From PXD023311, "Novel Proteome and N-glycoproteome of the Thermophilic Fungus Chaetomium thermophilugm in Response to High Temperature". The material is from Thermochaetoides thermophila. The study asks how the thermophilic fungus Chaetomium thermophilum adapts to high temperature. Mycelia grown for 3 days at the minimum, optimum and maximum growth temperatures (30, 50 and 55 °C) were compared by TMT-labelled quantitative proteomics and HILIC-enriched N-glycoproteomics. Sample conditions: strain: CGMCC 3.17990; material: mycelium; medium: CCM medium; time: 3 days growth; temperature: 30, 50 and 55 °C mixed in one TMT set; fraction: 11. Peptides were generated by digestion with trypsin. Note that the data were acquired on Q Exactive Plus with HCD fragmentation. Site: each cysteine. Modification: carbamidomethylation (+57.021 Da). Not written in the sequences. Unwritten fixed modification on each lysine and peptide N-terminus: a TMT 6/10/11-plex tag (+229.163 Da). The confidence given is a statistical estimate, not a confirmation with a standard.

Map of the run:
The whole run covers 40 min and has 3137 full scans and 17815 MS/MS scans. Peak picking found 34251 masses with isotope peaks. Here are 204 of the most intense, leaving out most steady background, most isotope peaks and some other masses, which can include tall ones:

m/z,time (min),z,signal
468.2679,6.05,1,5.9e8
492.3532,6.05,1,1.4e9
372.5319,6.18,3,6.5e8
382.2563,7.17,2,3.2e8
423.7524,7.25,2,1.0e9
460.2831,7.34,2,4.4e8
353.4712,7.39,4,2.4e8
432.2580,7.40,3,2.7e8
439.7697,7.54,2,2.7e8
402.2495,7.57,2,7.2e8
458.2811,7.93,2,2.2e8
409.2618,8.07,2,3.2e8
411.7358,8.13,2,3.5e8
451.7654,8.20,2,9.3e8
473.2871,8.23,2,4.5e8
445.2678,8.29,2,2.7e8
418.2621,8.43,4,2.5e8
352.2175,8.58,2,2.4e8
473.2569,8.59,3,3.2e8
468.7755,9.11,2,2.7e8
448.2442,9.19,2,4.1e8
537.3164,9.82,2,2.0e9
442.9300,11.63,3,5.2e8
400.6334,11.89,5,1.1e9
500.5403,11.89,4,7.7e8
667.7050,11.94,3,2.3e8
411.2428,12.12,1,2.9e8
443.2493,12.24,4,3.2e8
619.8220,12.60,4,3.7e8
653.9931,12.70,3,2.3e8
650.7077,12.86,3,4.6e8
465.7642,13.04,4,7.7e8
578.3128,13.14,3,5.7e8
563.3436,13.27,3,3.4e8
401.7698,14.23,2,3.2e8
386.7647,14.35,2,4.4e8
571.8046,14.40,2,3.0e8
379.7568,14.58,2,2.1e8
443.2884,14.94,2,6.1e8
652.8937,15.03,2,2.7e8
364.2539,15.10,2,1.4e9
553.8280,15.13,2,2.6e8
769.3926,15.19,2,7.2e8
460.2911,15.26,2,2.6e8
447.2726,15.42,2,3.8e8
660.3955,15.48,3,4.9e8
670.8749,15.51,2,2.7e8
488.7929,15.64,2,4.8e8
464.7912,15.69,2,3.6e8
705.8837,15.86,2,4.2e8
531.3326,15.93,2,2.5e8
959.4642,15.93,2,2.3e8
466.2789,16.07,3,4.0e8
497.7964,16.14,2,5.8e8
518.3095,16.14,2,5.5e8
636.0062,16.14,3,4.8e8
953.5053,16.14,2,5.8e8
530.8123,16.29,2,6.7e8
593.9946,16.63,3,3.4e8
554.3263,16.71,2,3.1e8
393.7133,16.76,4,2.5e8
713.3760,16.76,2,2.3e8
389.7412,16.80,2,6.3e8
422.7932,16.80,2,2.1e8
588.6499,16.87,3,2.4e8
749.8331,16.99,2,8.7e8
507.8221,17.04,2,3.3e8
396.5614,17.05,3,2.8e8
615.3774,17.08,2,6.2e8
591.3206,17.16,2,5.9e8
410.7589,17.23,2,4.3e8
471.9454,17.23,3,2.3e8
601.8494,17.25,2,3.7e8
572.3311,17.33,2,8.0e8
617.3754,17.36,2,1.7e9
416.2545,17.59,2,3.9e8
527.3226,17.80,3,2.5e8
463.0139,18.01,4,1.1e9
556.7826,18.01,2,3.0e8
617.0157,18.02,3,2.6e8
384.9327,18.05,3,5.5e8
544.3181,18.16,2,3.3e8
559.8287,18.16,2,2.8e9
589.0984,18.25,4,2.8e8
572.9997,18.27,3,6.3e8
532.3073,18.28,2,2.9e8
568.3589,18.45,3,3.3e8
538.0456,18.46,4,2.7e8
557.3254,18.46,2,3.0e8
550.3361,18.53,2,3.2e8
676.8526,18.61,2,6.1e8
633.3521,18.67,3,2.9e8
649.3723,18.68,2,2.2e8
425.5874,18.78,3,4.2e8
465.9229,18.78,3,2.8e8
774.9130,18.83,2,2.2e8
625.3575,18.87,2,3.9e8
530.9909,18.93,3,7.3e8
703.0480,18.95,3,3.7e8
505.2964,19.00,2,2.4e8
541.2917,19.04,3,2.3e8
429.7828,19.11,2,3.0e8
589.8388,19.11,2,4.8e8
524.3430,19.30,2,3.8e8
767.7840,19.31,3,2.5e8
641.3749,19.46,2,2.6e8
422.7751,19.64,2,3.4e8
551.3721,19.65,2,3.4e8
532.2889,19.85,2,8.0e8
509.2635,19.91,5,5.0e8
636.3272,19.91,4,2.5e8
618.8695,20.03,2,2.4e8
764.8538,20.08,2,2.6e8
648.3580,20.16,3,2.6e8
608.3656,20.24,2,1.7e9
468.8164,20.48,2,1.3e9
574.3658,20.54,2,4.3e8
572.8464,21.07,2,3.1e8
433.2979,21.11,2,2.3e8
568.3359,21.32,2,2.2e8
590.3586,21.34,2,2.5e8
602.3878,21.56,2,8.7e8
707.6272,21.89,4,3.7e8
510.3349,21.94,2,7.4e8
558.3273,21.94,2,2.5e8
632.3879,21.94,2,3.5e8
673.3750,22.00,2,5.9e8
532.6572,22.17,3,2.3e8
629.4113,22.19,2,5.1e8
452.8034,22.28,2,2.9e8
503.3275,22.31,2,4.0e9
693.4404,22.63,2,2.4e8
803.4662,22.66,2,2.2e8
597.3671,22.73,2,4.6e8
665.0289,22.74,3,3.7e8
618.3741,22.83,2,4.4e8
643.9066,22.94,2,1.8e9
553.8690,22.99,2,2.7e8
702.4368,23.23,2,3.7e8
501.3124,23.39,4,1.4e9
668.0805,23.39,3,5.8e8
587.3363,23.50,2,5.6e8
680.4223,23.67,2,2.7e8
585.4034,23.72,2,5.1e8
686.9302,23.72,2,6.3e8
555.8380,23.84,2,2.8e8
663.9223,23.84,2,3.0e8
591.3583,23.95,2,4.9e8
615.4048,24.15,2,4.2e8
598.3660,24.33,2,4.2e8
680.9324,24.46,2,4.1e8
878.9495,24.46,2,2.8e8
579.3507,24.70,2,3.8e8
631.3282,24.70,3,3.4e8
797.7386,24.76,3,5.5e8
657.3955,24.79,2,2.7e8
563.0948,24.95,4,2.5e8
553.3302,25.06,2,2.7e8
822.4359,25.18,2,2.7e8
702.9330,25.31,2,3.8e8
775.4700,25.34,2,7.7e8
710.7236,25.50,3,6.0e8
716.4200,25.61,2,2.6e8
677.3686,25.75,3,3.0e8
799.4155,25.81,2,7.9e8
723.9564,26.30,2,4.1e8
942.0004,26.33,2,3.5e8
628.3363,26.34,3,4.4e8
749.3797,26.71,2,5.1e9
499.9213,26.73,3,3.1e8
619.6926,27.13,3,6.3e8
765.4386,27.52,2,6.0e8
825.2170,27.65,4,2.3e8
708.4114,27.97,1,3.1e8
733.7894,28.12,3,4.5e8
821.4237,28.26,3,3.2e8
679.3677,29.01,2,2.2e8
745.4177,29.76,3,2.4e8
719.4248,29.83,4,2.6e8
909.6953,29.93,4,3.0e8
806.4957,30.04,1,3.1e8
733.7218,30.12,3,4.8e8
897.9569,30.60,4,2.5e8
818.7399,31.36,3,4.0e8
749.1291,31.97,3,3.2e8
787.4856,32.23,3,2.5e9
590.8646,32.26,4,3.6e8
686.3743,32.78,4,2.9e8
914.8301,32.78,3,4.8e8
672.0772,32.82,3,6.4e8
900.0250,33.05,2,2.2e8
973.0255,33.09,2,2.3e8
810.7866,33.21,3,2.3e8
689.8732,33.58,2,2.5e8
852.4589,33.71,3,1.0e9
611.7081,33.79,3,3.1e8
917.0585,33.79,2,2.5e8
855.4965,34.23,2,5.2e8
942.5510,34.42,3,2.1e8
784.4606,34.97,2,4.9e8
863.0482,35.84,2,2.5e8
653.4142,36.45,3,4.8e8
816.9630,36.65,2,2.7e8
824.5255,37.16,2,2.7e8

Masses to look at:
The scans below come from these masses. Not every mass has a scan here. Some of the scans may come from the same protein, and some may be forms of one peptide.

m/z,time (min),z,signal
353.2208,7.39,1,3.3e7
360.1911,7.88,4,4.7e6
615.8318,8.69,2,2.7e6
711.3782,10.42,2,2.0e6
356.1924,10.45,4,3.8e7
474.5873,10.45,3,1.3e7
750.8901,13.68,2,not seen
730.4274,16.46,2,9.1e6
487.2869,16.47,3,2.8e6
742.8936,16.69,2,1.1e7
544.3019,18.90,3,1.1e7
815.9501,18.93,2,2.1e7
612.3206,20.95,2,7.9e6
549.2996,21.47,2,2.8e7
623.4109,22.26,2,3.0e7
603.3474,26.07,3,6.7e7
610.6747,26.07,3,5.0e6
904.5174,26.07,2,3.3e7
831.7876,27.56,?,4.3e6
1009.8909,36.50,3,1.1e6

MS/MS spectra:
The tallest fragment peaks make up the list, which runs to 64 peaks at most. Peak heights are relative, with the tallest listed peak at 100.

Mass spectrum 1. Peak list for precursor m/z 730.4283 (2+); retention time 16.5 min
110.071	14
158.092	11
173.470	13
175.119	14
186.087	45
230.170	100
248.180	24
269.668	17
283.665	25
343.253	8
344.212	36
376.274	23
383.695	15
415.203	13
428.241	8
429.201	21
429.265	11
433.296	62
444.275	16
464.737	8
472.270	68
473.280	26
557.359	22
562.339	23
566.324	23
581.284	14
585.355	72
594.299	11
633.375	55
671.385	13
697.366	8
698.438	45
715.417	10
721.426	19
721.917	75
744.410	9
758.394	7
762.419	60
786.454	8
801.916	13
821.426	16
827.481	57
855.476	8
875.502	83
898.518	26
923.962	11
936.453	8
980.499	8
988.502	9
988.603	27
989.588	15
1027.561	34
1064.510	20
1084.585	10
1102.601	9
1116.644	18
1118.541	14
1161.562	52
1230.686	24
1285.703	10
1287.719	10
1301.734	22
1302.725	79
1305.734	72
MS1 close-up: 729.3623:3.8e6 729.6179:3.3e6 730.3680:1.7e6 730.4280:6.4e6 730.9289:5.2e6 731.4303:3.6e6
Candidate: NQIIEAEGK
Confidence: 99%
Source protein: Prohibitin-like protein (CTHT_0041710, G0SAB8, Chaetomium thermophilum)
Explained peaks:
110.071	14	unassigned
158.092	11	unassigned
173.470	13	unassigned
175.119	14	unassigned
186.087	45	unassigned
230.170	100	tag ion
248.180	24	unassigned
269.668	17	unassigned
283.665	25	unassigned
343.253	8	unassigned
344.212	36	b(1)
376.274	23	y(1)
383.695	15	unassigned
415.203	13	unassigned
428.241	8	unassigned
429.201	21	unassigned
429.265	11	unassigned
433.296	62	y(2)
444.275	16	a(2)
464.737	8	unassigned
472.270	68	b(2)
473.280	26	unassigned
557.359	22	a(3)
562.339	23	y(3)
566.324	23	unassigned
581.284	14	unassigned
585.355	72	b(3)
594.299	11	unassigned
633.375	55	y(4)
671.385	13	unassigned
697.366	8	unassigned
698.438	45	b(4)
715.417	10	unassigned
721.426	19	parent-18(2+)
721.917	75	parent-17(2+)
744.410	9	y(5)-18
758.394	7	unassigned
762.419	60	y(5)
786.454	8	unassigned
801.916	13	unassigned
821.426	16	unassigned
827.481	57	b(5)
855.476	8	unassigned
875.502	83	y(6)
898.518	26	b(6)
923.962	11	unassigned
936.453	8	unassigned
980.499	8	unassigned
988.502	9	unassigned
988.603	27	unassigned
989.588	15	unassigned
1027.561	34	b(7)
1064.510	20	unassigned
1084.585	10	b(8)
1102.601	9	unassigned
1116.644	18	y(8)
1118.541	14	unassigned
1161.562	52	unassigned
1230.686	24	unassigned
1285.703	10	unassigned
1287.719	10	unassigned
1301.734	22	unassigned
1302.725	79	unassigned
1305.734	72	unassigned

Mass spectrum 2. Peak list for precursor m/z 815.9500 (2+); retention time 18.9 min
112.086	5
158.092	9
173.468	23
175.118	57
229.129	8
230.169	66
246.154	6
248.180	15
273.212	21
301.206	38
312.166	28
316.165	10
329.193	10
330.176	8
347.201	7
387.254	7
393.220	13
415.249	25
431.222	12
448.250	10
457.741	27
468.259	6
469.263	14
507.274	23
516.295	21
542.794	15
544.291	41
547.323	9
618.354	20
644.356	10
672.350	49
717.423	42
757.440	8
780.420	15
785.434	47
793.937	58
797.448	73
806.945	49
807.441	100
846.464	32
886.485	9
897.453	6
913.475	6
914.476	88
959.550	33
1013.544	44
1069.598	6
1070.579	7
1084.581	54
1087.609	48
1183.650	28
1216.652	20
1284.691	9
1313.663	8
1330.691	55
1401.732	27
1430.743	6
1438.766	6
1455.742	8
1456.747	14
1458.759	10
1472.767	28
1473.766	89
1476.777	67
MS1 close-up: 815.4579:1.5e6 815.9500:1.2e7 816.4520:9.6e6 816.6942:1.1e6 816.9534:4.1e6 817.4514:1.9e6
Candidate: ANEQLEVAVTTAR
Confidence: 99%
Source protein: t-SNARE coiled-coil homology domain-containing protein (CTHT_0048070, G0SAW9, Chaetomium thermophilum)
Explained peaks:
112.086	5	imm. R-17
158.092	9	y(1)-17
173.468	23	unassigned
175.118	57	y(1)
229.129	8	y(2)-17
230.169	66	tag ion
246.154	6	y(2)
248.180	15	unassigned
273.212	21	a(1)
301.206	38	b(1)
312.166	28	unassigned
316.165	10	unassigned
329.193	10	y(3)-18
330.176	8	y(3)-17
347.201	7	y(3)
387.254	7	a(2)
393.220	13	unassigned
415.249	25	b(2)
431.222	12	y(4)-17
448.250	10	y(4)
457.741	27	unassigned
468.259	6	unassigned
469.263	14	unassigned
507.274	23	unassigned
516.295	21	a(3)
542.794	15	unassigned
544.291	41	b(3)
547.323	9	y(5)
618.354	20	y(6)
644.356	10	a(4)
672.350	49	b(4)
717.423	42	y(7)
757.440	8	a(5)
780.420	15	unassigned
785.434	47	b(5)
793.937	58	unassigned
797.448	73	unassigned
806.945	49	parent-18(2+)
807.441	100	parent-17(2+)
846.464	32	y(8)
886.485	9	a(6)
897.453	6	b(6)-17
913.475	6	unassigned
914.476	88	b(6)
959.550	33	y(9)
1013.544	44	b(7)
1069.598	6	y(10)-18
1070.579	7	y(10)-17
1084.581	54	b(8)
1087.609	48	y(10)
1183.650	28	b(9)
1216.652	20	y(11)
1284.691	9	b(10)
1313.663	8	y(12)-17
1330.691	55	y(12)
1401.732	27	unassigned
1430.743	6	unassigned
1438.766	6	b(12)-18
1455.742	8	unassigned
1456.747	14	unassigned
1458.759	10	unassigned
1472.767	28	unassigned
1473.766	89	unassigned
1476.777	67	unassigned

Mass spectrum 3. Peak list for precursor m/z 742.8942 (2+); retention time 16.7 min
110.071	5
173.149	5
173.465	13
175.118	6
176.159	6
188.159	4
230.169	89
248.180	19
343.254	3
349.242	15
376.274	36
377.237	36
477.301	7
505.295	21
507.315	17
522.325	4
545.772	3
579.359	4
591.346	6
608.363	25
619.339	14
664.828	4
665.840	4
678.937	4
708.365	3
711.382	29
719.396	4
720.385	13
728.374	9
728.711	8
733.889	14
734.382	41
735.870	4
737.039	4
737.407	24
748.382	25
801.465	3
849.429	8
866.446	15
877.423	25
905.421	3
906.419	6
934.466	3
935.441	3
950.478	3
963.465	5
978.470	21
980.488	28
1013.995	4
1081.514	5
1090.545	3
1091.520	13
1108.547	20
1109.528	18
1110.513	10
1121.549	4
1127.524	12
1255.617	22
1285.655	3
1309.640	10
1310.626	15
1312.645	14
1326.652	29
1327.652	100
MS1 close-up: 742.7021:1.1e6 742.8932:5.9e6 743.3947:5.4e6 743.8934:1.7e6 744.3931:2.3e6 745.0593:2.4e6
Candidate: FQNEETMK
Confidence: 99%
Source protein: Uncharacterized protein (CTHT_0019780, G0S360, Chaetomium thermophilum)
Explained peaks:
110.071	5	unassigned
173.149	5	unassigned
173.465	13	unassigned
175.118	6	unassigned
176.159	6	unassigned
188.159	4	unassigned
230.169	89	tag ion
248.180	19	unassigned
343.254	3	unassigned
349.242	15	a(1)
376.274	36	y(1)
377.237	36	b(1)
477.301	7	a(2)
505.295	21	b(2)
507.315	17	y(2)
522.325	4	unassigned
545.772	3	y(7)-18(2+)
579.359	4	unassigned
591.346	6	a(3)
608.363	25	y(3)
619.339	14	b(3)
664.828	4	unassigned
665.840	4	unassigned
678.937	4	unassigned
708.365	3	unassigned
711.382	29	unassigned
719.396	4	y(4)-18
720.385	13	y(4)-17
728.374	9	unassigned
728.711	8	unassigned
733.889	14	parent-18(2+)
734.382	41	parent-17(2+)
735.870	4	unassigned
737.039	4	unassigned
737.407	24	y(4)
748.382	25	b(4)
801.465	3	unassigned
849.429	8	a(5)
866.446	15	y(5)
877.423	25	b(5)
905.421	3	unassigned
906.419	6	unassigned
934.466	3	unassigned
935.441	3	unassigned
950.478	3	a(6)
963.465	5	y(6)-17
978.470	21	b(6)
980.488	28	y(6)
1013.995	4	unassigned
1081.514	5	unassigned
1090.545	3	y(7)-18
1091.520	13	unassigned
1108.547	20	y(7)
1109.528	18	unassigned
1110.513	10	unassigned
1121.549	4	unassigned
1127.524	12	unassigned
1255.617	22	unassigned
1285.655	3	unassigned
1309.640	10	unassigned
1310.626	15	unassigned
1312.645	14	unassigned
1326.652	29	unassigned
1327.652	100	unassigned

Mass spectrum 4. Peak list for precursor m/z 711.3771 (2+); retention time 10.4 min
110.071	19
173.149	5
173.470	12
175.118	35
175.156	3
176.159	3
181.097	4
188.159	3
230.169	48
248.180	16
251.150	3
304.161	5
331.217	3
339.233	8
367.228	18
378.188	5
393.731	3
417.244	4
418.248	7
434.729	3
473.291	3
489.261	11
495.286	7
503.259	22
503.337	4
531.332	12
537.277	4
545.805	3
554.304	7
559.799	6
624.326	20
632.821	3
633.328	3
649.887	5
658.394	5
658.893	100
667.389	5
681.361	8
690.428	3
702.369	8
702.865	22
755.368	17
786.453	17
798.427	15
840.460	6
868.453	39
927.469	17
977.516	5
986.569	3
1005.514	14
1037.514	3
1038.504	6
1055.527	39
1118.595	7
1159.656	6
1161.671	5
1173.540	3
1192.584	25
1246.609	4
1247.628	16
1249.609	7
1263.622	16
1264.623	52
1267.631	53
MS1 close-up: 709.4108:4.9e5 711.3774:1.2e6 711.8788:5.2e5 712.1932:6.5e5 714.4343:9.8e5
Candidate: HQEMLHIER
Confidence: 99%
Source protein: t-SNARE coiled-coil homology domain-containing protein (CTHT_0048070, G0SAW9, Chaetomium thermophilum)
Explained peaks:
110.071	19	imm. H
173.149	5	unassigned
173.470	12	unassigned
175.118	35	y(1)
175.156	3	unassigned
176.159	3	unassigned
181.097	4	unassigned
188.159	3	unassigned
230.169	48	tag ion
248.180	16	unassigned
251.150	3	int(LH)
304.161	5	y(2)
331.217	3	unassigned
339.233	8	a(1)
367.228	18	b(1)
378.188	5	b(4)(2+)
393.731	3	unassigned
417.244	4	y(3)
418.248	7	unassigned
434.729	3	b(5)(2+)
473.291	3	unassigned
489.261	11	unassigned
495.286	7	b(2)
503.259	22	b(6)(2+)
503.337	4	unassigned
531.332	12	unassigned
537.277	4	y(4)-17
545.805	3	unassigned
554.304	7	y(4)
559.799	6	b(7)(2+)
624.326	20	b(3)
632.821	3	unassigned
633.328	3	unassigned
649.887	5	unassigned
658.394	5	unassigned
658.893	100	unassigned
667.389	5	y(5)
681.361	8	unassigned
690.428	3	unassigned
702.369	8	parent-18(2+)
702.865	22	parent-17(2+)
755.368	17	b(4)
786.453	17	unassigned
798.427	15	y(6)
840.460	6	a(5)
868.453	39	b(5)
927.469	17	y(7)
977.516	5	a(6)
986.569	3	unassigned
1005.514	14	b(6)
1037.514	3	y(8)-18
1038.504	6	y(8)-17
1055.527	39	y(8)
1118.595	7	b(7)
1159.656	6	unassigned
1161.671	5	unassigned
1173.540	3	unassigned
1192.584	25	unassigned
1246.609	4	unassigned
1247.628	16	b(8)
1249.609	7	unassigned
1263.622	16	unassigned
1264.623	52	unassigned
1267.631	53	unassigned

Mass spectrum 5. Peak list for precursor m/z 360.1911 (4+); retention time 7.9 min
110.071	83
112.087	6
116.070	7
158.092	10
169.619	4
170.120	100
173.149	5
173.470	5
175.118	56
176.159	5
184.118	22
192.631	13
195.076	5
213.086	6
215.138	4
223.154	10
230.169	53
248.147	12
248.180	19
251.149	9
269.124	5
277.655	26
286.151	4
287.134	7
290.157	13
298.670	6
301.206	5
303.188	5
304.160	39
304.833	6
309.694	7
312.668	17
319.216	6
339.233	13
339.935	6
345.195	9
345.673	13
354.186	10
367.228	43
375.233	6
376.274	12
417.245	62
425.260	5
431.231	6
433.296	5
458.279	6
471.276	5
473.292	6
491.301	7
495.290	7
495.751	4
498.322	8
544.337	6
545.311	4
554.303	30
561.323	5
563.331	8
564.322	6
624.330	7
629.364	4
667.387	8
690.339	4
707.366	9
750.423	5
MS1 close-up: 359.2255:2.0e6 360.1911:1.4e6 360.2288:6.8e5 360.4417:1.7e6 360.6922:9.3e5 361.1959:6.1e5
Compared with scan 4, this peptide measures about 16.00 Da heavier. Recurring here: scan 4's b(1), b(2), b(3), y(1), y(2), y(3), y(4) and y(5).
Candidate: HQEM[Oxidation]LHIER
Confidence: 99%
Source protein: t-SNARE coiled-coil homology domain-containing protein (CTHT_0048070, G0SAW9, Chaetomium thermophilum)
Explained peaks:
110.071	83	imm. H
112.087	6	imm. R-17
116.070	7	unassigned
158.092	10	y(1)-17
169.619	4	unassigned
170.120	100	unassigned
173.149	5	unassigned
173.470	5	unassigned
175.118	56	y(1)
176.159	5	unassigned
184.118	22	b(1)(2+)
192.631	13	unassigned
195.076	5	unassigned
213.086	6	unassigned
215.138	4	unassigned
223.154	10	int(LH-28)
230.169	53	tag ion
248.147	12	b(2)(2+)
248.180	19	unassigned
251.149	9	int(LH)
269.124	5	unassigned
277.655	26	y(4)(2+)
286.151	4	y(2)-18
287.134	7	y(2)-17
290.157	13	unassigned
298.670	6	unassigned
301.206	5	unassigned
303.188	5	unassigned
304.160	39	y(2)
304.833	6	unassigned
309.694	7	unassigned
312.668	17	b(3)(2+)
319.216	6	unassigned
339.233	13	a(1)
339.935	6	unassigned
345.195	9	unassigned
345.673	13	unassigned
354.186	10	unassigned
367.228	43	b(1)
375.233	6	unassigned
376.274	12	unassigned
417.245	62	y(3)
425.260	5	unassigned
431.231	6	unassigned
433.296	5	unassigned
458.279	6	unassigned
471.276	5	unassigned
473.292	6	unassigned
491.301	7	unassigned
495.290	7	b(2)
495.751	4	unassigned
498.322	8	unassigned
544.337	6	unassigned
545.311	4	unassigned
554.303	30	y(4)
561.323	5	unassigned
563.331	8	unassigned
564.322	6	unassigned
624.330	7	b(3)
629.364	4	unassigned
667.387	8	y(5)
690.339	4	unassigned
707.366	9	b(4)-64
750.423	5	y(6)-64

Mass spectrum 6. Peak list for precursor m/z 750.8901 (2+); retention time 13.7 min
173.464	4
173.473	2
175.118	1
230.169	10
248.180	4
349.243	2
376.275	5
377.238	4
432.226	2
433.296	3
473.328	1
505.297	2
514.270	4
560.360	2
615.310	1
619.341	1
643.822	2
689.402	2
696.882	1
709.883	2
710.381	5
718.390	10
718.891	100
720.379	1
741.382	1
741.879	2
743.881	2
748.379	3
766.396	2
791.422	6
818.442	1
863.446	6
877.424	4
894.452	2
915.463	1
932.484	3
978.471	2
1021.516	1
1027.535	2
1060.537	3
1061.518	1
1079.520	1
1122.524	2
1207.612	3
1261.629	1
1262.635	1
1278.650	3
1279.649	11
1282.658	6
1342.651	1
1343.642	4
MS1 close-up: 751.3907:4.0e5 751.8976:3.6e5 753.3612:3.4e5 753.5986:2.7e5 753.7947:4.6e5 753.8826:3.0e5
Against scan 3, this peptide measures about 15.99 Da heavier. The peaks in common include that scan's b(1), b(2), b(3), b(4), b(5), b(6) and y(1).
Candidate: FQNEETM[Oxidation]K
Confidence: 90%
Source protein: Uncharacterized protein (CTHT_0019780, G0S360, Chaetomium thermophilum)
Explained peaks:
173.464	4	unassigned
173.473	2	unassigned
175.118	1	unassigned
230.169	10	tag ion
248.180	4	unassigned
349.243	2	a(1)
376.275	5	y(1)
377.238	4	b(1)
432.226	2	unassigned
433.296	3	unassigned
473.328	1	unassigned
505.297	2	b(2)
514.270	4	unassigned
560.360	2	y(3)-64
615.310	1	unassigned
619.341	1	b(3)
643.822	2	unassigned
689.402	2	y(4)-64
696.882	1	unassigned
709.883	2	unassigned
710.381	5	unassigned
718.390	10	unassigned
718.891	100	parent-64(2+)
720.379	1	unassigned
741.382	1	unassigned
741.879	2	parent-18(2+)
743.881	2	unassigned
748.379	3	b(4)
766.396	2	unassigned
791.422	6	unassigned
818.442	1	y(5)-64
863.446	6	unassigned
877.424	4	b(5)
894.452	2	unassigned
915.463	1	unassigned
932.484	3	y(6)-64
978.471	2	b(6)
1021.516	1	unassigned
1027.535	2	unassigned
1060.537	3	unassigned
1061.518	1	unassigned
1079.520	1	unassigned
1122.524	2	unassigned
1207.612	3	unassigned
1261.629	1	unassigned
1262.635	1	unassigned
1278.650	3	unassigned
1279.649	11	unassigned
1282.658	6	unassigned
1342.651	1	unassigned
1343.642	4	unassigned

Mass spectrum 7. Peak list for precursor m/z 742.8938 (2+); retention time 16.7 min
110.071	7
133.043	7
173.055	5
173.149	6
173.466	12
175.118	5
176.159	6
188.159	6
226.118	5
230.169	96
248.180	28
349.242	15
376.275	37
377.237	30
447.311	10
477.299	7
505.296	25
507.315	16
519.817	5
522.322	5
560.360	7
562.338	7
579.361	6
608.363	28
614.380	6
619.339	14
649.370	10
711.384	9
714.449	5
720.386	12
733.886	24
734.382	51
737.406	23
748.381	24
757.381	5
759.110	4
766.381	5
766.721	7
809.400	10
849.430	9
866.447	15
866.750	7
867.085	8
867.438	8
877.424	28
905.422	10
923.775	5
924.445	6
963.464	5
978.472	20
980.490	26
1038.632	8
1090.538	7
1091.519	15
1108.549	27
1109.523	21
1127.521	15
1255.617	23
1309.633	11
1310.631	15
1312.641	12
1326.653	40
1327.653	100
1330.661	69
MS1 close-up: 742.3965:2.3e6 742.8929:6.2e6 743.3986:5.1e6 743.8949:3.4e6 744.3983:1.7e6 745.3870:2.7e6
Same precursor as scan 3 and at about the same time. Shared peaks include that scan's b(6), y(1), y(2), y(3), y(4), y(5), y(6) and y(7).
Candidate: FQNEETMK
Confidence: 99%
Source protein: Uncharacterized protein (CTHT_0019780, G0S360, Chaetomium thermophilum)
Explained peaks:
110.071	7	unassigned
133.043	7	unassigned
173.055	5	unassigned
173.149	6	unassigned
173.466	12	unassigned
175.118	5	unassigned
176.159	6	unassigned
188.159	6	unassigned
226.118	5	unassigned
230.169	96	tag ion
248.180	28	unassigned
349.242	15	a(1)
376.275	37	y(1)
377.237	30	b(1)
447.311	10	unassigned
477.299	7	a(2)
505.296	25	b(2)
507.315	16	y(2)
519.817	5	unassigned
522.322	5	unassigned
560.360	7	unassigned
562.338	7	unassigned
579.361	6	unassigned
608.363	28	y(3)
614.380	6	unassigned
619.339	14	b(3)
649.370	10	unassigned
711.384	9	unassigned
714.449	5	unassigned
720.386	12	a(4)
733.886	24	parent-18(2+)
734.382	51	parent-17(2+)
737.406	23	y(4)
748.381	24	b(4)
757.381	5	unassigned
759.110	4	unassigned
766.381	5	unassigned
766.721	7	unassigned
809.400	10	unassigned
849.430	9	a(5)
866.447	15	y(5)
866.750	7	unassigned
867.085	8	unassigned
867.438	8	unassigned
877.424	28	b(5)
905.422	10	unassigned
923.775	5	unassigned
924.445	6	unassigned
963.464	5	y(6)-17
978.472	20	b(6)
980.490	26	y(6)
1038.632	8	unassigned
1090.538	7	y(7)-18
1091.519	15	unassigned
1108.549	27	y(7)
1109.523	21	unassigned
1127.521	15	unassigned
1255.617	23	unassigned
1309.633	11	unassigned
1310.631	15	unassigned
1312.641	12	unassigned
1326.653	40	unassigned
1327.653	100	unassigned
1330.661	69	unassigned

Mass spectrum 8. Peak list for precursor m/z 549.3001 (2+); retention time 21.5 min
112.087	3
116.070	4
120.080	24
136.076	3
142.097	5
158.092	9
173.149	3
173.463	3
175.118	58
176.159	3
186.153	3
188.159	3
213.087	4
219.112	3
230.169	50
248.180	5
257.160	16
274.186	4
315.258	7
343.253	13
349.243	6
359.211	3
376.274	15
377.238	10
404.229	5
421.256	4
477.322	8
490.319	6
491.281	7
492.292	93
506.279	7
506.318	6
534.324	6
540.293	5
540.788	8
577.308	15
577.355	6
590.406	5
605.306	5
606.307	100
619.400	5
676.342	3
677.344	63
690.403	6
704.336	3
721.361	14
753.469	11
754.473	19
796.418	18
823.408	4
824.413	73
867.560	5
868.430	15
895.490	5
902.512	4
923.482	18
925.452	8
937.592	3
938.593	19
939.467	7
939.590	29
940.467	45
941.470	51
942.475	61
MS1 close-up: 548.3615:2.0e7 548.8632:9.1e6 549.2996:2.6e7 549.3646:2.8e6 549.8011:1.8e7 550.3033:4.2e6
Candidate: FNDAFVR
Confidence: 99%
Source protein: Small ribosomal subunit protein uS9m (CTHT_0067870, G0SGX1, Chaetomium thermophilum)
Explained peaks:
112.087	3	imm. R-17
116.070	4	unassigned
120.080	24	imm. F
136.076	3	unassigned
142.097	5	unassigned
158.092	9	y(1)-17
173.149	3	unassigned
173.463	3	unassigned
175.118	58	y(1)
176.159	3	unassigned
186.153	3	unassigned
188.159	3	unassigned
213.087	4	unassigned
219.112	3	int(AF)
230.169	50	tag ion
248.180	5	unassigned
257.160	16	y(2)-17
274.186	4	y(2)
315.258	7	unassigned
343.253	13	unassigned
349.243	6	a(1)
359.211	3	unassigned
376.274	15	unassigned
377.238	10	b(1)
404.229	5	y(3)-17
421.256	4	y(3)
477.322	8	unassigned
490.319	6	unassigned
491.281	7	b(2)
492.292	93	y(4)
506.279	7	unassigned
506.318	6	unassigned
534.324	6	unassigned
540.293	5	parent-18(2+)
540.788	8	parent-17(2+)
577.308	15	unassigned
577.355	6	unassigned
590.406	5	unassigned
605.306	5	unassigned
606.307	100	b(3)
619.400	5	unassigned
676.342	3	unassigned
677.344	63	b(4)
690.403	6	unassigned
704.336	3	y(6)-17
721.361	14	y(6)
753.469	11	unassigned
754.473	19	unassigned
796.418	18	a(5)
823.408	4	unassigned
824.413	73	b(5)
867.560	5	unassigned
868.430	15	unassigned
895.490	5	a(6)
902.512	4	unassigned
923.482	18	b(6)
925.452	8	unassigned
937.592	3	unassigned
938.593	19	unassigned
939.467	7	unassigned
939.590	29	unassigned
940.467	45	unassigned
941.470	51	unassigned
942.475	61	unassigned

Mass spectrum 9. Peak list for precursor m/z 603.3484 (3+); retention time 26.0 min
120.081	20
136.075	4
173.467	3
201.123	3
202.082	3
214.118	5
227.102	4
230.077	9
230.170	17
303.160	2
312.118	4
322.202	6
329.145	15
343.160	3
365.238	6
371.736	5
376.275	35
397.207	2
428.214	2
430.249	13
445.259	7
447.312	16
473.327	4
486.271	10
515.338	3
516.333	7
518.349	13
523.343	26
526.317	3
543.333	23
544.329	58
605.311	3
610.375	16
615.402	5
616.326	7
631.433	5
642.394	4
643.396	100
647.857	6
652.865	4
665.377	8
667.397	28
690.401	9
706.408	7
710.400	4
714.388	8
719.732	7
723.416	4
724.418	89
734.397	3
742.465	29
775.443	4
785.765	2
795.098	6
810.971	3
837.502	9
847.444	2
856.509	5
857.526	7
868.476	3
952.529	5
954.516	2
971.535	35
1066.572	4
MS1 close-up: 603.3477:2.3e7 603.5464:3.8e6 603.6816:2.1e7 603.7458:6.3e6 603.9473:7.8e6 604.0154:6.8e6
Candidate: GASVVVNDLGGSFK
Confidence: 99%
Source protein: Peroxisomal hydratase-dehydrogenase-epimerase (CTHT_0039010, G0S3V4, Chaetomium thermophilum)
Explained peaks:
120.081	20	imm. F
136.075	4	unassigned
173.467	3	unassigned
201.123	3	unassigned
202.082	3	int(GGS)
214.118	5	int(VN)
227.102	4	unassigned
230.077	9	int(ND)
230.170	17	tag ion
303.160	2	unassigned
312.118	4	unassigned
322.202	6	unassigned
329.145	15	int(VND)
343.160	3	int(NDL)
365.238	6	unassigned
371.736	5	unassigned
376.275	35	y(1)
397.207	2	unassigned
428.214	2	int(VVND)
430.249	13	unassigned
445.259	7	b(3)
447.312	16	unassigned
473.327	4	unassigned
486.271	10	unassigned
515.338	3	unassigned
516.333	7	a(4)
518.349	13	unassigned
523.343	26	y(2)
526.317	3	b(4)-18
543.333	23	unassigned
544.329	58	b(4)
605.311	3	unassigned
610.375	16	y(3)
615.402	5	a(5)
616.326	7	unassigned
631.433	5	unassigned
642.394	4	unassigned
643.396	100	b(5)
647.857	6	unassigned
652.865	4	unassigned
665.377	8	unassigned
667.397	28	y(4)
690.401	9	unassigned
706.408	7	y(5)-18
710.400	4	unassigned
714.388	8	unassigned
719.732	7	unassigned
723.416	4	unassigned
724.418	89	y(5)
734.397	3	unassigned
742.465	29	b(6)
775.443	4	unassigned
785.765	2	unassigned
795.098	6	unassigned
810.971	3	unassigned
837.502	9	y(6)
847.444	2	unassigned
856.509	5	b(7)
857.526	7	unassigned
868.476	3	unassigned
952.529	5	y(7)
954.516	2	b(8)-17
971.535	35	b(8)
1066.572	4	y(8)

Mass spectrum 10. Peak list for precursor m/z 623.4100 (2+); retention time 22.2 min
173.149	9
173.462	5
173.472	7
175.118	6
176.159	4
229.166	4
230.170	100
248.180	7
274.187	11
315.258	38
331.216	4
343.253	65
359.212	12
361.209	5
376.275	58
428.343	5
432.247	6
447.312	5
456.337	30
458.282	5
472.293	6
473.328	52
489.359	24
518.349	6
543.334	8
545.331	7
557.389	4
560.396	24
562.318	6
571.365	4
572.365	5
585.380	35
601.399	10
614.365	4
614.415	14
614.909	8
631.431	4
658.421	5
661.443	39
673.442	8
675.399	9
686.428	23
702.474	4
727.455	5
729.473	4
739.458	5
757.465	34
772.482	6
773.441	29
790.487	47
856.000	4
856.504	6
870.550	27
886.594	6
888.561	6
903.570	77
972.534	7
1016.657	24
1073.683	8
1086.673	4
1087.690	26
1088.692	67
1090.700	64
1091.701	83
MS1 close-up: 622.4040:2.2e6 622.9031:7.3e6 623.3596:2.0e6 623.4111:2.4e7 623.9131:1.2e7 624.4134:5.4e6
Candidate: IIETAIK
Confidence: 50%
Lower-ranked matches: LLETAIK, probability 50%
The sequence fits with Ile and with Leu.
Source protein: Peroxisomal hydratase-dehydrogenase-epimerase (CTHT_0039010, G0S3V4, Chaetomium thermophilum)
Explained peaks for the leading candidate:
173.149	9	unassigned
173.462	5	unassigned
173.472	7	unassigned
175.118	6	unassigned
176.159	4	unassigned
229.166	4	unassigned
230.170	100	tag ion
248.180	7	unassigned
274.187	11	unassigned
315.258	38	a(1)
331.216	4	unassigned
343.253	65	b(1)
359.212	12	unassigned
361.209	5	unassigned
376.275	58	y(1)
428.343	5	a(2)
432.247	6	unassigned
447.312	5	unassigned
456.337	30	b(2)
458.282	5	unassigned
472.293	6	unassigned
473.328	52	unassigned
489.359	24	y(2)
518.349	6	unassigned
543.334	8	unassigned
545.331	7	unassigned
557.389	4	a(3)
560.396	24	y(3)
562.318	6	unassigned
571.365	4	unassigned
572.365	5	unassigned
585.380	35	b(3)
601.399	10	unassigned
614.365	4	unassigned
614.415	14	unassigned
614.909	8	unassigned
631.431	4	unassigned
658.421	5	unassigned
661.443	39	y(4)
673.442	8	unassigned
675.399	9	unassigned
686.428	23	b(4)
702.474	4	unassigned
727.455	5	unassigned
729.473	4	a(5)
739.458	5	b(5)-18
757.465	34	b(5)
772.482	6	y(5)-18
773.441	29	unassigned
790.487	47	y(5)
856.000	4	unassigned
856.504	6	unassigned
870.550	27	b(6)
886.594	6	unassigned
888.561	6	unassigned
903.570	77	y(6)
972.534	7	unassigned
1016.657	24	unassigned
1073.683	8	unassigned
1086.673	4	unassigned
1087.690	26	unassigned
1088.692	67	unassigned
1090.700	64	unassigned
1091.701	83	unassigned

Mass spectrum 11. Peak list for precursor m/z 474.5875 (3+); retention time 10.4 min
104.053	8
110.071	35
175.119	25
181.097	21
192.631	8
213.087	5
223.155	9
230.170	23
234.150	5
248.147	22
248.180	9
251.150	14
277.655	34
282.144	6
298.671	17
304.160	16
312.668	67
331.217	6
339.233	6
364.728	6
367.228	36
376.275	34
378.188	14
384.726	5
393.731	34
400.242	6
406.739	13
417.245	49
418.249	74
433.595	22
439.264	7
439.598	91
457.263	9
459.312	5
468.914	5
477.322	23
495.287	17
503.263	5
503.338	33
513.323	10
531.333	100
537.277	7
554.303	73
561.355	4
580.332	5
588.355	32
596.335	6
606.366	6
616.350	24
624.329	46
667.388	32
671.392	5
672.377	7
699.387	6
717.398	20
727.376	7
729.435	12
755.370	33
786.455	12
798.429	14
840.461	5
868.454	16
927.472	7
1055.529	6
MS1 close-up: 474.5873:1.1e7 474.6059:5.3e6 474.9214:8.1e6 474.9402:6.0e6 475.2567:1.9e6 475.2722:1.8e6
Same neutral mass as scan 4, in a different charge state and at about the same time. The peaks in common include scan 4's y(1), y(2), y(3), y(4), y(5), y(6), y(7) and y(8).
Candidate: HQEMLHIER
Confidence: 99%
Source protein: t-SNARE coiled-coil homology domain-containing protein (CTHT_0048070, G0SAW9, Chaetomium thermophilum)
Explained peaks:
104.053	8	imm. M
110.071	35	imm. H
175.119	25	y(1)
181.097	21	unassigned
192.631	8	unassigned
213.087	5	unassigned
223.155	9	int(LH-28)
230.170	23	tag ion
234.150	5	unassigned
248.147	22	b(2)(2+)
248.180	9	unassigned
251.150	14	int(LH)
277.655	34	y(4)(2+)
282.144	6	unassigned
298.671	17	unassigned
304.160	16	y(2)
312.668	67	b(3)(2+)
331.217	6	unassigned
339.233	6	a(1)
364.728	6	unassigned
367.228	36	b(1)
376.275	34	unassigned
378.188	14	b(4)(2+)
384.726	5	unassigned
393.731	34	unassigned
400.242	6	unassigned
406.739	13	unassigned
417.245	49	y(3)
418.249	74	unassigned
433.595	22	unassigned
439.264	7	unassigned
439.598	91	unassigned
457.263	9	unassigned
459.312	5	unassigned
468.914	5	parent-17(3+)
477.322	23	unassigned
495.287	17	b(2)
503.263	5	b(6)(2+)
503.338	33	unassigned
513.323	10	unassigned
531.333	100	unassigned
537.277	7	y(4)-17
554.303	73	y(4)
561.355	4	unassigned
580.332	5	unassigned
588.355	32	unassigned
596.335	6	a(3)
606.366	6	unassigned
616.350	24	unassigned
624.329	46	b(3)
667.388	32	y(5)
671.392	5	unassigned
672.377	7	unassigned
699.387	6	unassigned
717.398	20	unassigned
727.376	7	a(4)
729.435	12	unassigned
755.370	33	b(4)
786.455	12	unassigned
798.429	14	y(6)
840.461	5	a(5)
868.454	16	b(5)
927.472	7	y(7)
1055.529	6	y(8)

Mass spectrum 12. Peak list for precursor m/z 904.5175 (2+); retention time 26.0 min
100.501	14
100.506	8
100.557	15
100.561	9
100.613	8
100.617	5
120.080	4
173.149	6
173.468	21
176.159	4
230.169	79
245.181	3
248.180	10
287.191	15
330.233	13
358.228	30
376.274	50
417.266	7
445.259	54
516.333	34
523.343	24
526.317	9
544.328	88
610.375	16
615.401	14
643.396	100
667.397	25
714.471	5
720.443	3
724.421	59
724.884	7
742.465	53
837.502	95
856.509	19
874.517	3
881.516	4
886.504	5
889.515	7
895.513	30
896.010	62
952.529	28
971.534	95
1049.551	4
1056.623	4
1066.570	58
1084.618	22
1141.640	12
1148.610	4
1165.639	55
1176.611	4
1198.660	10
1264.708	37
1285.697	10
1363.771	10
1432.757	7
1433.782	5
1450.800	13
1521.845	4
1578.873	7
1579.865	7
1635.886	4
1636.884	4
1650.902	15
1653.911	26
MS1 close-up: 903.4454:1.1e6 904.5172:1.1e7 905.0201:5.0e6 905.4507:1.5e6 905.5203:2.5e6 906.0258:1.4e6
The same neutral mass as scan 9, at another charge and at about the same time. Recurring here: scan 9's y(1), y(2), y(3), y(4), y(5), y(6), y(7) and y(8).
Candidate: GASVVVNDLGGSFK
Confidence: 99%
Source protein: Peroxisomal hydratase-dehydrogenase-epimerase (CTHT_0039010, G0S3V4, Chaetomium thermophilum)
Explained peaks:
100.501	14	unassigned
100.506	8	unassigned
100.557	15	unassigned
100.561	9	unassigned
100.613	8	unassigned
100.617	5	unassigned
120.080	4	imm. F
173.149	6	unassigned
173.468	21	unassigned
176.159	4	unassigned
230.169	79	tag ion
245.181	3	unassigned
248.180	10	unassigned
287.191	15	b(1)
330.233	13	a(2)
358.228	30	b(2)
376.274	50	y(1)
417.266	7	a(3)
445.259	54	b(3)
516.333	34	a(4)
523.343	24	y(2)
526.317	9	b(4)-18
544.328	88	b(4)
610.375	16	y(3)
615.401	14	a(5)
643.396	100	b(5)
667.397	25	y(4)
714.471	5	a(6)
720.443	3	unassigned
724.421	59	y(5)
724.884	7	unassigned
742.465	53	b(6)
837.502	95	y(6)
856.509	19	b(7)
874.517	3	unassigned
881.516	4	unassigned
886.504	5	unassigned
889.515	7	unassigned
895.513	30	parent-18(2+)
896.010	62	parent-17(2+)
952.529	28	y(7)
971.534	95	b(8)
1049.551	4	y(8)-17
1056.623	4	a(9)
1066.570	58	y(8)
1084.618	22	b(9)
1141.640	12	b(10)
1148.610	4	y(9)-17
1165.639	55	y(9)
1176.611	4	unassigned
1198.660	10	b(11)
1264.708	37	y(10)
1285.697	10	b(12)
1363.771	10	y(11)
1432.757	7	b(13)
1433.782	5	y(12)-17
1450.800	13	y(12)
1521.845	4	y(13)
1578.873	7	unassigned
1579.865	7	unassigned
1635.886	4	unassigned
1636.884	4	unassigned
1650.902	15	unassigned
1653.911	26	unassigned

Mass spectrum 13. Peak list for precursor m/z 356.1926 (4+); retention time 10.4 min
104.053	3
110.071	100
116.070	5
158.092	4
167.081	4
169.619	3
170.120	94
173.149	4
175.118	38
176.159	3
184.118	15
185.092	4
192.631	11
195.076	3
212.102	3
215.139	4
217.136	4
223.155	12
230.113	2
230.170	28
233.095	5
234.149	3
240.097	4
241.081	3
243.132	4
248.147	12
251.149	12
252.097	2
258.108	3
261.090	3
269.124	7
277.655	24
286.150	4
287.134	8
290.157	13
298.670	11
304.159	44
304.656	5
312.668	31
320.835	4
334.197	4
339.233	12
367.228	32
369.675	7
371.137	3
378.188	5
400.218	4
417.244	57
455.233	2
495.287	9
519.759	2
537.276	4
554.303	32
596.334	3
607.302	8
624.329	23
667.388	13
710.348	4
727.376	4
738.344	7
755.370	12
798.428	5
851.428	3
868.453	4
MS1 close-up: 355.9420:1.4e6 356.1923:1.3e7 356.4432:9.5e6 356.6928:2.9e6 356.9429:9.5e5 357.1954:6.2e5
Same neutral mass as scan 11, in a different charge state and at about the same time. The peaks in common include that scan's b(5), y(1), y(2), y(3), y(4), y(4)(2+), y(5) and y(6).
Candidate: HQEMLHIER
Confidence: 99%
Source protein: t-SNARE coiled-coil homology domain-containing protein (CTHT_0048070, G0SAW9, Chaetomium thermophilum)
Explained peaks:
104.053	3	imm. M
110.071	100	imm. H
116.070	5	unassigned
158.092	4	y(1)-17
167.081	4	unassigned
169.619	3	unassigned
170.120	94	unassigned
173.149	4	unassigned
175.118	38	y(1)
176.159	3	unassigned
184.118	15	b(1)(2+)
185.092	4	unassigned
192.631	11	unassigned
195.076	3	unassigned
212.102	3	unassigned
215.139	4	int(IE-28)
217.136	4	unassigned
223.155	12	int(LH-28)
230.113	2	int(QE-28)
230.170	28	tag ion
233.095	5	int(EM-28)
234.149	3	unassigned
240.097	4	int(QE-18)
241.081	3	unassigned
243.132	4	int(IE)
248.147	12	b(2)(2+)
251.149	12	int(LH)
252.097	2	unassigned
258.108	3	int(QE)
261.090	3	int(EM)
269.124	7	unassigned
277.655	24	y(4)(2+)
286.150	4	y(2)-18
287.134	8	y(2)-17
290.157	13	unassigned
298.670	11	unassigned
304.159	44	y(2)
304.656	5	unassigned
312.668	31	b(3)(2+)
320.835	4	unassigned
334.197	4	y(5)(2+)
339.233	12	a(1)
367.228	32	b(1)
369.675	7	b(4)-17(2+)
371.137	3	unassigned
378.188	5	b(4)(2+)
400.218	4	y(3)-17
417.244	57	y(3)
455.233	2	y(7)-18(2+)
495.287	9	b(2)
519.759	2	y(8)-17(2+)
537.276	4	y(4)-17
554.303	32	y(4)
596.334	3	a(3)
607.302	8	b(3)-17
624.329	23	b(3)
667.388	13	y(5)
710.348	4	unassigned
727.376	4	a(4)
738.344	7	b(4)-17
755.370	12	b(4)
798.428	5	y(6)
851.428	3	b(5)-17
868.453	4	b(5)

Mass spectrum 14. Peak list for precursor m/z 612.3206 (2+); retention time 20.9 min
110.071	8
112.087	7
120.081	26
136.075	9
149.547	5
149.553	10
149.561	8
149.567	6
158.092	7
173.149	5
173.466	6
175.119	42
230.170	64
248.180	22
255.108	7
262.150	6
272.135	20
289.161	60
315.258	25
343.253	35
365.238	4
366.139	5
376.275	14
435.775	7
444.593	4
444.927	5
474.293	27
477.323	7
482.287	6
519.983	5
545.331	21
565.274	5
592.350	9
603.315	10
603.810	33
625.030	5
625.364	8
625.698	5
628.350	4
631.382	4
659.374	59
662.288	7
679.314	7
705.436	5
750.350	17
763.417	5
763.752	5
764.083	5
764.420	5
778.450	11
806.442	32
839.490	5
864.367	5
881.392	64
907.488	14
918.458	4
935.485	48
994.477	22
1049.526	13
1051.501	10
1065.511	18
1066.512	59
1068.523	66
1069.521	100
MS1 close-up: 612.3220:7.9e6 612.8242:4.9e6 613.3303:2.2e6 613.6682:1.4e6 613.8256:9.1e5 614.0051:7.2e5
Candidate: IMANFENR
Confidence: 99%
Source protein: Peroxisomal hydratase-dehydrogenase-epimerase (CTHT_0039010, G0S3V4, Chaetomium thermophilum)
Explained peaks:
110.071	8	unassigned
112.087	7	imm. R-17
120.081	26	imm. F
136.075	9	unassigned
149.547	5	unassigned
149.553	10	unassigned
149.561	8	unassigned
149.567	6	unassigned
158.092	7	y(1)-17
173.149	5	unassigned
173.466	6	unassigned
175.119	42	y(1)
230.170	64	tag ion
248.180	22	unassigned
255.108	7	unassigned
262.150	6	unassigned
272.135	20	y(2)-17
289.161	60	y(2)
315.258	25	a(1)
343.253	35	b(1)
365.238	4	unassigned
366.139	5	unassigned
376.275	14	unassigned
435.775	7	unassigned
444.593	4	unassigned
444.927	5	unassigned
474.293	27	b(2)
477.323	7	unassigned
482.287	6	unassigned
519.983	5	unassigned
545.331	21	b(3)
565.274	5	y(4)
592.350	9	unassigned
603.315	10	parent-18(2+)
603.810	33	parent-17(2+)
625.030	5	unassigned
625.364	8	unassigned
625.698	5	unassigned
628.350	4	unassigned
631.382	4	a(4)
659.374	59	b(4)
662.288	7	y(5)-17
679.314	7	y(5)
705.436	5	unassigned
750.350	17	y(6)
763.417	5	unassigned
763.752	5	unassigned
764.083	5	unassigned
764.420	5	unassigned
778.450	11	a(5)
806.442	32	b(5)
839.490	5	unassigned
864.367	5	y(7)-17
881.392	64	y(7)
907.488	14	a(6)
918.458	4	b(6)-17
935.485	48	b(6)
994.477	22	unassigned
1049.526	13	b(7)
1051.501	10	unassigned
1065.511	18	unassigned
1066.512	59	unassigned
1068.523	66	unassigned
1069.521	100	unassigned

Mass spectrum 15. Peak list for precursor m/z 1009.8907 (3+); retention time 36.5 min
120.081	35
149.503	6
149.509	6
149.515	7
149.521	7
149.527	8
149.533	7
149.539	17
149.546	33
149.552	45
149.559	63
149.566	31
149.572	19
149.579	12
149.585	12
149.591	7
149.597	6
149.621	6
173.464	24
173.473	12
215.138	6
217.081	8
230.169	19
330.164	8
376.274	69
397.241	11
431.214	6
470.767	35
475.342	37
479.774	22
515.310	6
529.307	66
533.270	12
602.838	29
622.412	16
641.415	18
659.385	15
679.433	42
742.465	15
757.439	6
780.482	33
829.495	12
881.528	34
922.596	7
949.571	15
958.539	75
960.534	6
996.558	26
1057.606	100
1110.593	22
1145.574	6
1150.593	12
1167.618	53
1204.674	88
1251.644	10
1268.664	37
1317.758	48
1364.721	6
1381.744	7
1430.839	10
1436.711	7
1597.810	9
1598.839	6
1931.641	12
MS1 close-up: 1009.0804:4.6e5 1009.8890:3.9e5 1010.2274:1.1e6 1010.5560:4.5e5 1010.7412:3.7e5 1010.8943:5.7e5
Candidate: LNLATSEVFIITDLTGNDTTGFVK
Confidence: 99%
Source protein: Uncharacterized protein (CTHT_0019780, G0S360, Chaetomium thermophilum)
Explained peaks:
120.081	35	imm. F
149.503	6	unassigned
149.509	6	unassigned
149.515	7	unassigned
149.521	7	unassigned
149.527	8	unassigned
149.533	7	unassigned
149.539	17	unassigned
149.546	33	unassigned
149.552	45	unassigned
149.559	63	unassigned
149.566	31	unassigned
149.572	19	unassigned
149.579	12	unassigned
149.585	12	unassigned
149.591	7	unassigned
149.597	6	unassigned
149.621	6	unassigned
173.464	24	unassigned
173.473	12	unassigned
215.138	6	int(IT)
217.081	8	int(SE)
230.169	19	tag ion
330.164	8	int(ITD)
376.274	69	y(1)
397.241	11	unassigned
431.214	6	int(TDLT)
470.767	35	unassigned
475.342	37	y(2)
479.774	22	unassigned
515.310	6	unassigned
529.307	66	unassigned
533.270	12	unassigned
602.838	29	unassigned
622.412	16	y(3)
641.415	18	b(4)
659.385	15	unassigned
679.433	42	y(4)
742.465	15	b(5)
757.439	6	unassigned
780.482	33	y(5)
829.495	12	b(6)
881.528	34	y(6)
922.596	7	unassigned
949.571	15	unassigned
958.539	75	b(7)
960.534	6	unassigned
996.558	26	y(7)
1057.606	100	b(8)
1110.593	22	y(8)
1145.574	6	unassigned
1150.593	12	y(9)-17
1167.618	53	y(9)
1204.674	88	b(9)
1251.644	10	y(10)-17
1268.664	37	y(10)
1317.758	48	b(10)
1364.721	6	y(11)-17
1381.744	7	y(11)
1430.839	10	b(11)
1436.711	7	unassigned
1597.810	9	y(13)
1598.839	6	unassigned
1931.641	12	unassigned

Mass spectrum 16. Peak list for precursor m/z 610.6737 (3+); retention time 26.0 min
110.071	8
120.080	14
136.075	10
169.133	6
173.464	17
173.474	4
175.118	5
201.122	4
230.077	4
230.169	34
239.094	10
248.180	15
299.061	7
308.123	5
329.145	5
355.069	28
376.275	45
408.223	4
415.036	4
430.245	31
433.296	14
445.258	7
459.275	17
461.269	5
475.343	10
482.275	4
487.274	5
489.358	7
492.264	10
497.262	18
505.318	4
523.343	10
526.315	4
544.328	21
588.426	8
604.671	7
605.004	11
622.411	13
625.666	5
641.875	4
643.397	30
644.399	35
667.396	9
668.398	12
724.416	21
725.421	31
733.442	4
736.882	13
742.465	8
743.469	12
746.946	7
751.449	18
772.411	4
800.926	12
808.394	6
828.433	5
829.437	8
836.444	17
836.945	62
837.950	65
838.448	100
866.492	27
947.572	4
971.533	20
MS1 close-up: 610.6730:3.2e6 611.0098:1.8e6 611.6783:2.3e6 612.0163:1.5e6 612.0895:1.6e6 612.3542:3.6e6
Candidate: not identified

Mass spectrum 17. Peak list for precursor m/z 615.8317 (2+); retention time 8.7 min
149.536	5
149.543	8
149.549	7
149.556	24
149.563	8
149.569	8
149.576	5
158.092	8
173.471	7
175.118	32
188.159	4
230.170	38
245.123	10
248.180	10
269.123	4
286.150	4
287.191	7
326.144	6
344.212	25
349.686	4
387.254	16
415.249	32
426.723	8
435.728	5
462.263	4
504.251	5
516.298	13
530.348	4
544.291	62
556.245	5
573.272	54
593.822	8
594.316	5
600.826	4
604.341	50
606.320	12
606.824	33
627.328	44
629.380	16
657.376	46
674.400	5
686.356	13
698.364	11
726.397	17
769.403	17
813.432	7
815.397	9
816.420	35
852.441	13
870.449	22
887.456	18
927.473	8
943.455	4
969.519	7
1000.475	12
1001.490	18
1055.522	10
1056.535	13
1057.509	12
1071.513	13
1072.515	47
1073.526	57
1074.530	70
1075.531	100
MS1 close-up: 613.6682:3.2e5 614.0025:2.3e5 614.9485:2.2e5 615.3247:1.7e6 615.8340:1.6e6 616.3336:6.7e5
Candidate: NAPDAATVSR
Confidence: 99%
Source protein: Phosphatase-like protein (CTHT_0068930, G0SH70, Chaetomium thermophilum)
Explained peaks:
149.536	5	unassigned
149.543	8	unassigned
149.549	7	unassigned
149.556	24	unassigned
149.563	8	unassigned
149.569	8	unassigned
149.576	5	unassigned
158.092	8	y(1)-17
173.471	7	unassigned
175.118	32	y(1)
188.159	4	unassigned
230.170	38	tag ion
245.123	10	y(2)-17
248.180	10	unassigned
269.123	4	unassigned
286.150	4	unassigned
287.191	7	unassigned
326.144	6	unassigned
344.212	25	b(1)
349.686	4	unassigned
387.254	16	a(2)
415.249	32	b(2)
426.723	8	unassigned
435.728	5	unassigned
462.263	4	y(4)
504.251	5	unassigned
516.298	13	unassigned
530.348	4	unassigned
544.291	62	unassigned
556.245	5	unassigned
573.272	54	unassigned
593.822	8	unassigned
594.316	5	unassigned
600.826	4	unassigned
604.341	50	y(6)
606.320	12	unassigned
606.824	33	parent-18(2+)
627.328	44	b(4)
629.380	16	unassigned
657.376	46	unassigned
674.400	5	unassigned
686.356	13	unassigned
698.364	11	b(5)
726.397	17	unassigned
769.403	17	b(6)
813.432	7	unassigned
815.397	9	unassigned
816.420	35	y(8)
852.441	13	b(7)-18
870.449	22	b(7)
887.456	18	y(9)
927.473	8	unassigned
943.455	4	unassigned
969.519	7	b(8)
1000.475	12	unassigned
1001.490	18	unassigned
1055.522	10	unassigned
1056.535	13	unassigned
1057.509	12	unassigned
1071.513	13	unassigned
1072.515	47	unassigned
1073.526	57	unassigned
1074.530	70	unassigned
1075.531	100	unassigned

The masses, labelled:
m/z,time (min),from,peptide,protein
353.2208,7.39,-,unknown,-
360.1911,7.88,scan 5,HQEM[Oxidation]LHIER,t-SNARE coiled-coil homology domain-containing protein (G0SAW9)
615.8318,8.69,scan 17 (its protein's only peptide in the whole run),NAPDAATVSR,Phosphatase-like protein (G0SH70) (rests on one peptide)
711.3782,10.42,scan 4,HQEMLHIER,t-SNARE coiled-coil homology domain-containing protein (G0SAW9)
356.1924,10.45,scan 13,HQEMLHIER,t-SNARE coiled-coil homology domain-containing protein (G0SAW9)
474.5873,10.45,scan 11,HQEMLHIER,t-SNARE coiled-coil homology domain-containing protein (G0SAW9)
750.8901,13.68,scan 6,FQNEETM[Oxidation]K,Uncharacterized protein (G0S360)
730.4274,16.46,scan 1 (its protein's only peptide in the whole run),NQIIEAEGK,Prohibitin-like protein (G0SAB8) (rests on one peptide)
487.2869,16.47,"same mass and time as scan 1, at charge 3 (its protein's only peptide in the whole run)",NQIIEAEGK,Prohibitin-like protein (G0SAB8) (rests on one peptide)
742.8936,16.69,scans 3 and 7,FQNEETMK,Uncharacterized protein (G0S360)
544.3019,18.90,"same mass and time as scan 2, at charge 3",ANEQLEVAVTTAR,t-SNARE coiled-coil homology domain-containing protein (G0SAW9)
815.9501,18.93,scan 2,ANEQLEVAVTTAR,t-SNARE coiled-coil homology domain-containing protein (G0SAW9)
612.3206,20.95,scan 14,IMANFENR,Peroxisomal hydratase-dehydrogenase-epimerase (G0S3V4)
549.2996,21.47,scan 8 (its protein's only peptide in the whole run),FNDAFVR,Small ribosomal subunit protein uS9m (G0SGX1) (rests on one peptide)
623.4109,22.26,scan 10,IIETAIK (I or L uncertain),Peroxisomal hydratase-dehydrogenase-epimerase (G0S3V4)
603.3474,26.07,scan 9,GASVVVNDLGGSFK,Peroxisomal hydratase-dehydrogenase-epimerase (G0S3V4)
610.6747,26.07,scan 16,unknown,-
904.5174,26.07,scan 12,GASVVVNDLGGSFK,Peroxisomal hydratase-dehydrogenase-epimerase (G0S3V4)
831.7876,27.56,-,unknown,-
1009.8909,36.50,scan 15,LNLATSEVFIITDLTGNDTTGFVK,Uncharacterized protein (G0S360)

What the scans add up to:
- Scans 2, 4, 5, 11 and 13: 2 peptides of t-SNARE coiled-coil homology domain-containing protein (CTHT_0048070, G0SAW9, Chaetomium thermophilum). These scans cover residues 232-240 and 280-292 of its 470 residues.
- Scans 3, 6, 7 and 15: 2 peptides of Uncharacterized protein (CTHT_0019780, G0S360, Chaetomium thermophilum). These scans cover residues 149-172 and 519-526 of its 1003 residues.
- Scans 9, 10, 12 and 14: 3 peptides of Peroxisomal hydratase-dehydrogenase-epimerase (CTHT_0039010, G0S3V4, Chaetomium thermophilum). These scans cover residues 32-45, 81-87 and 590-597 of its 892 residues.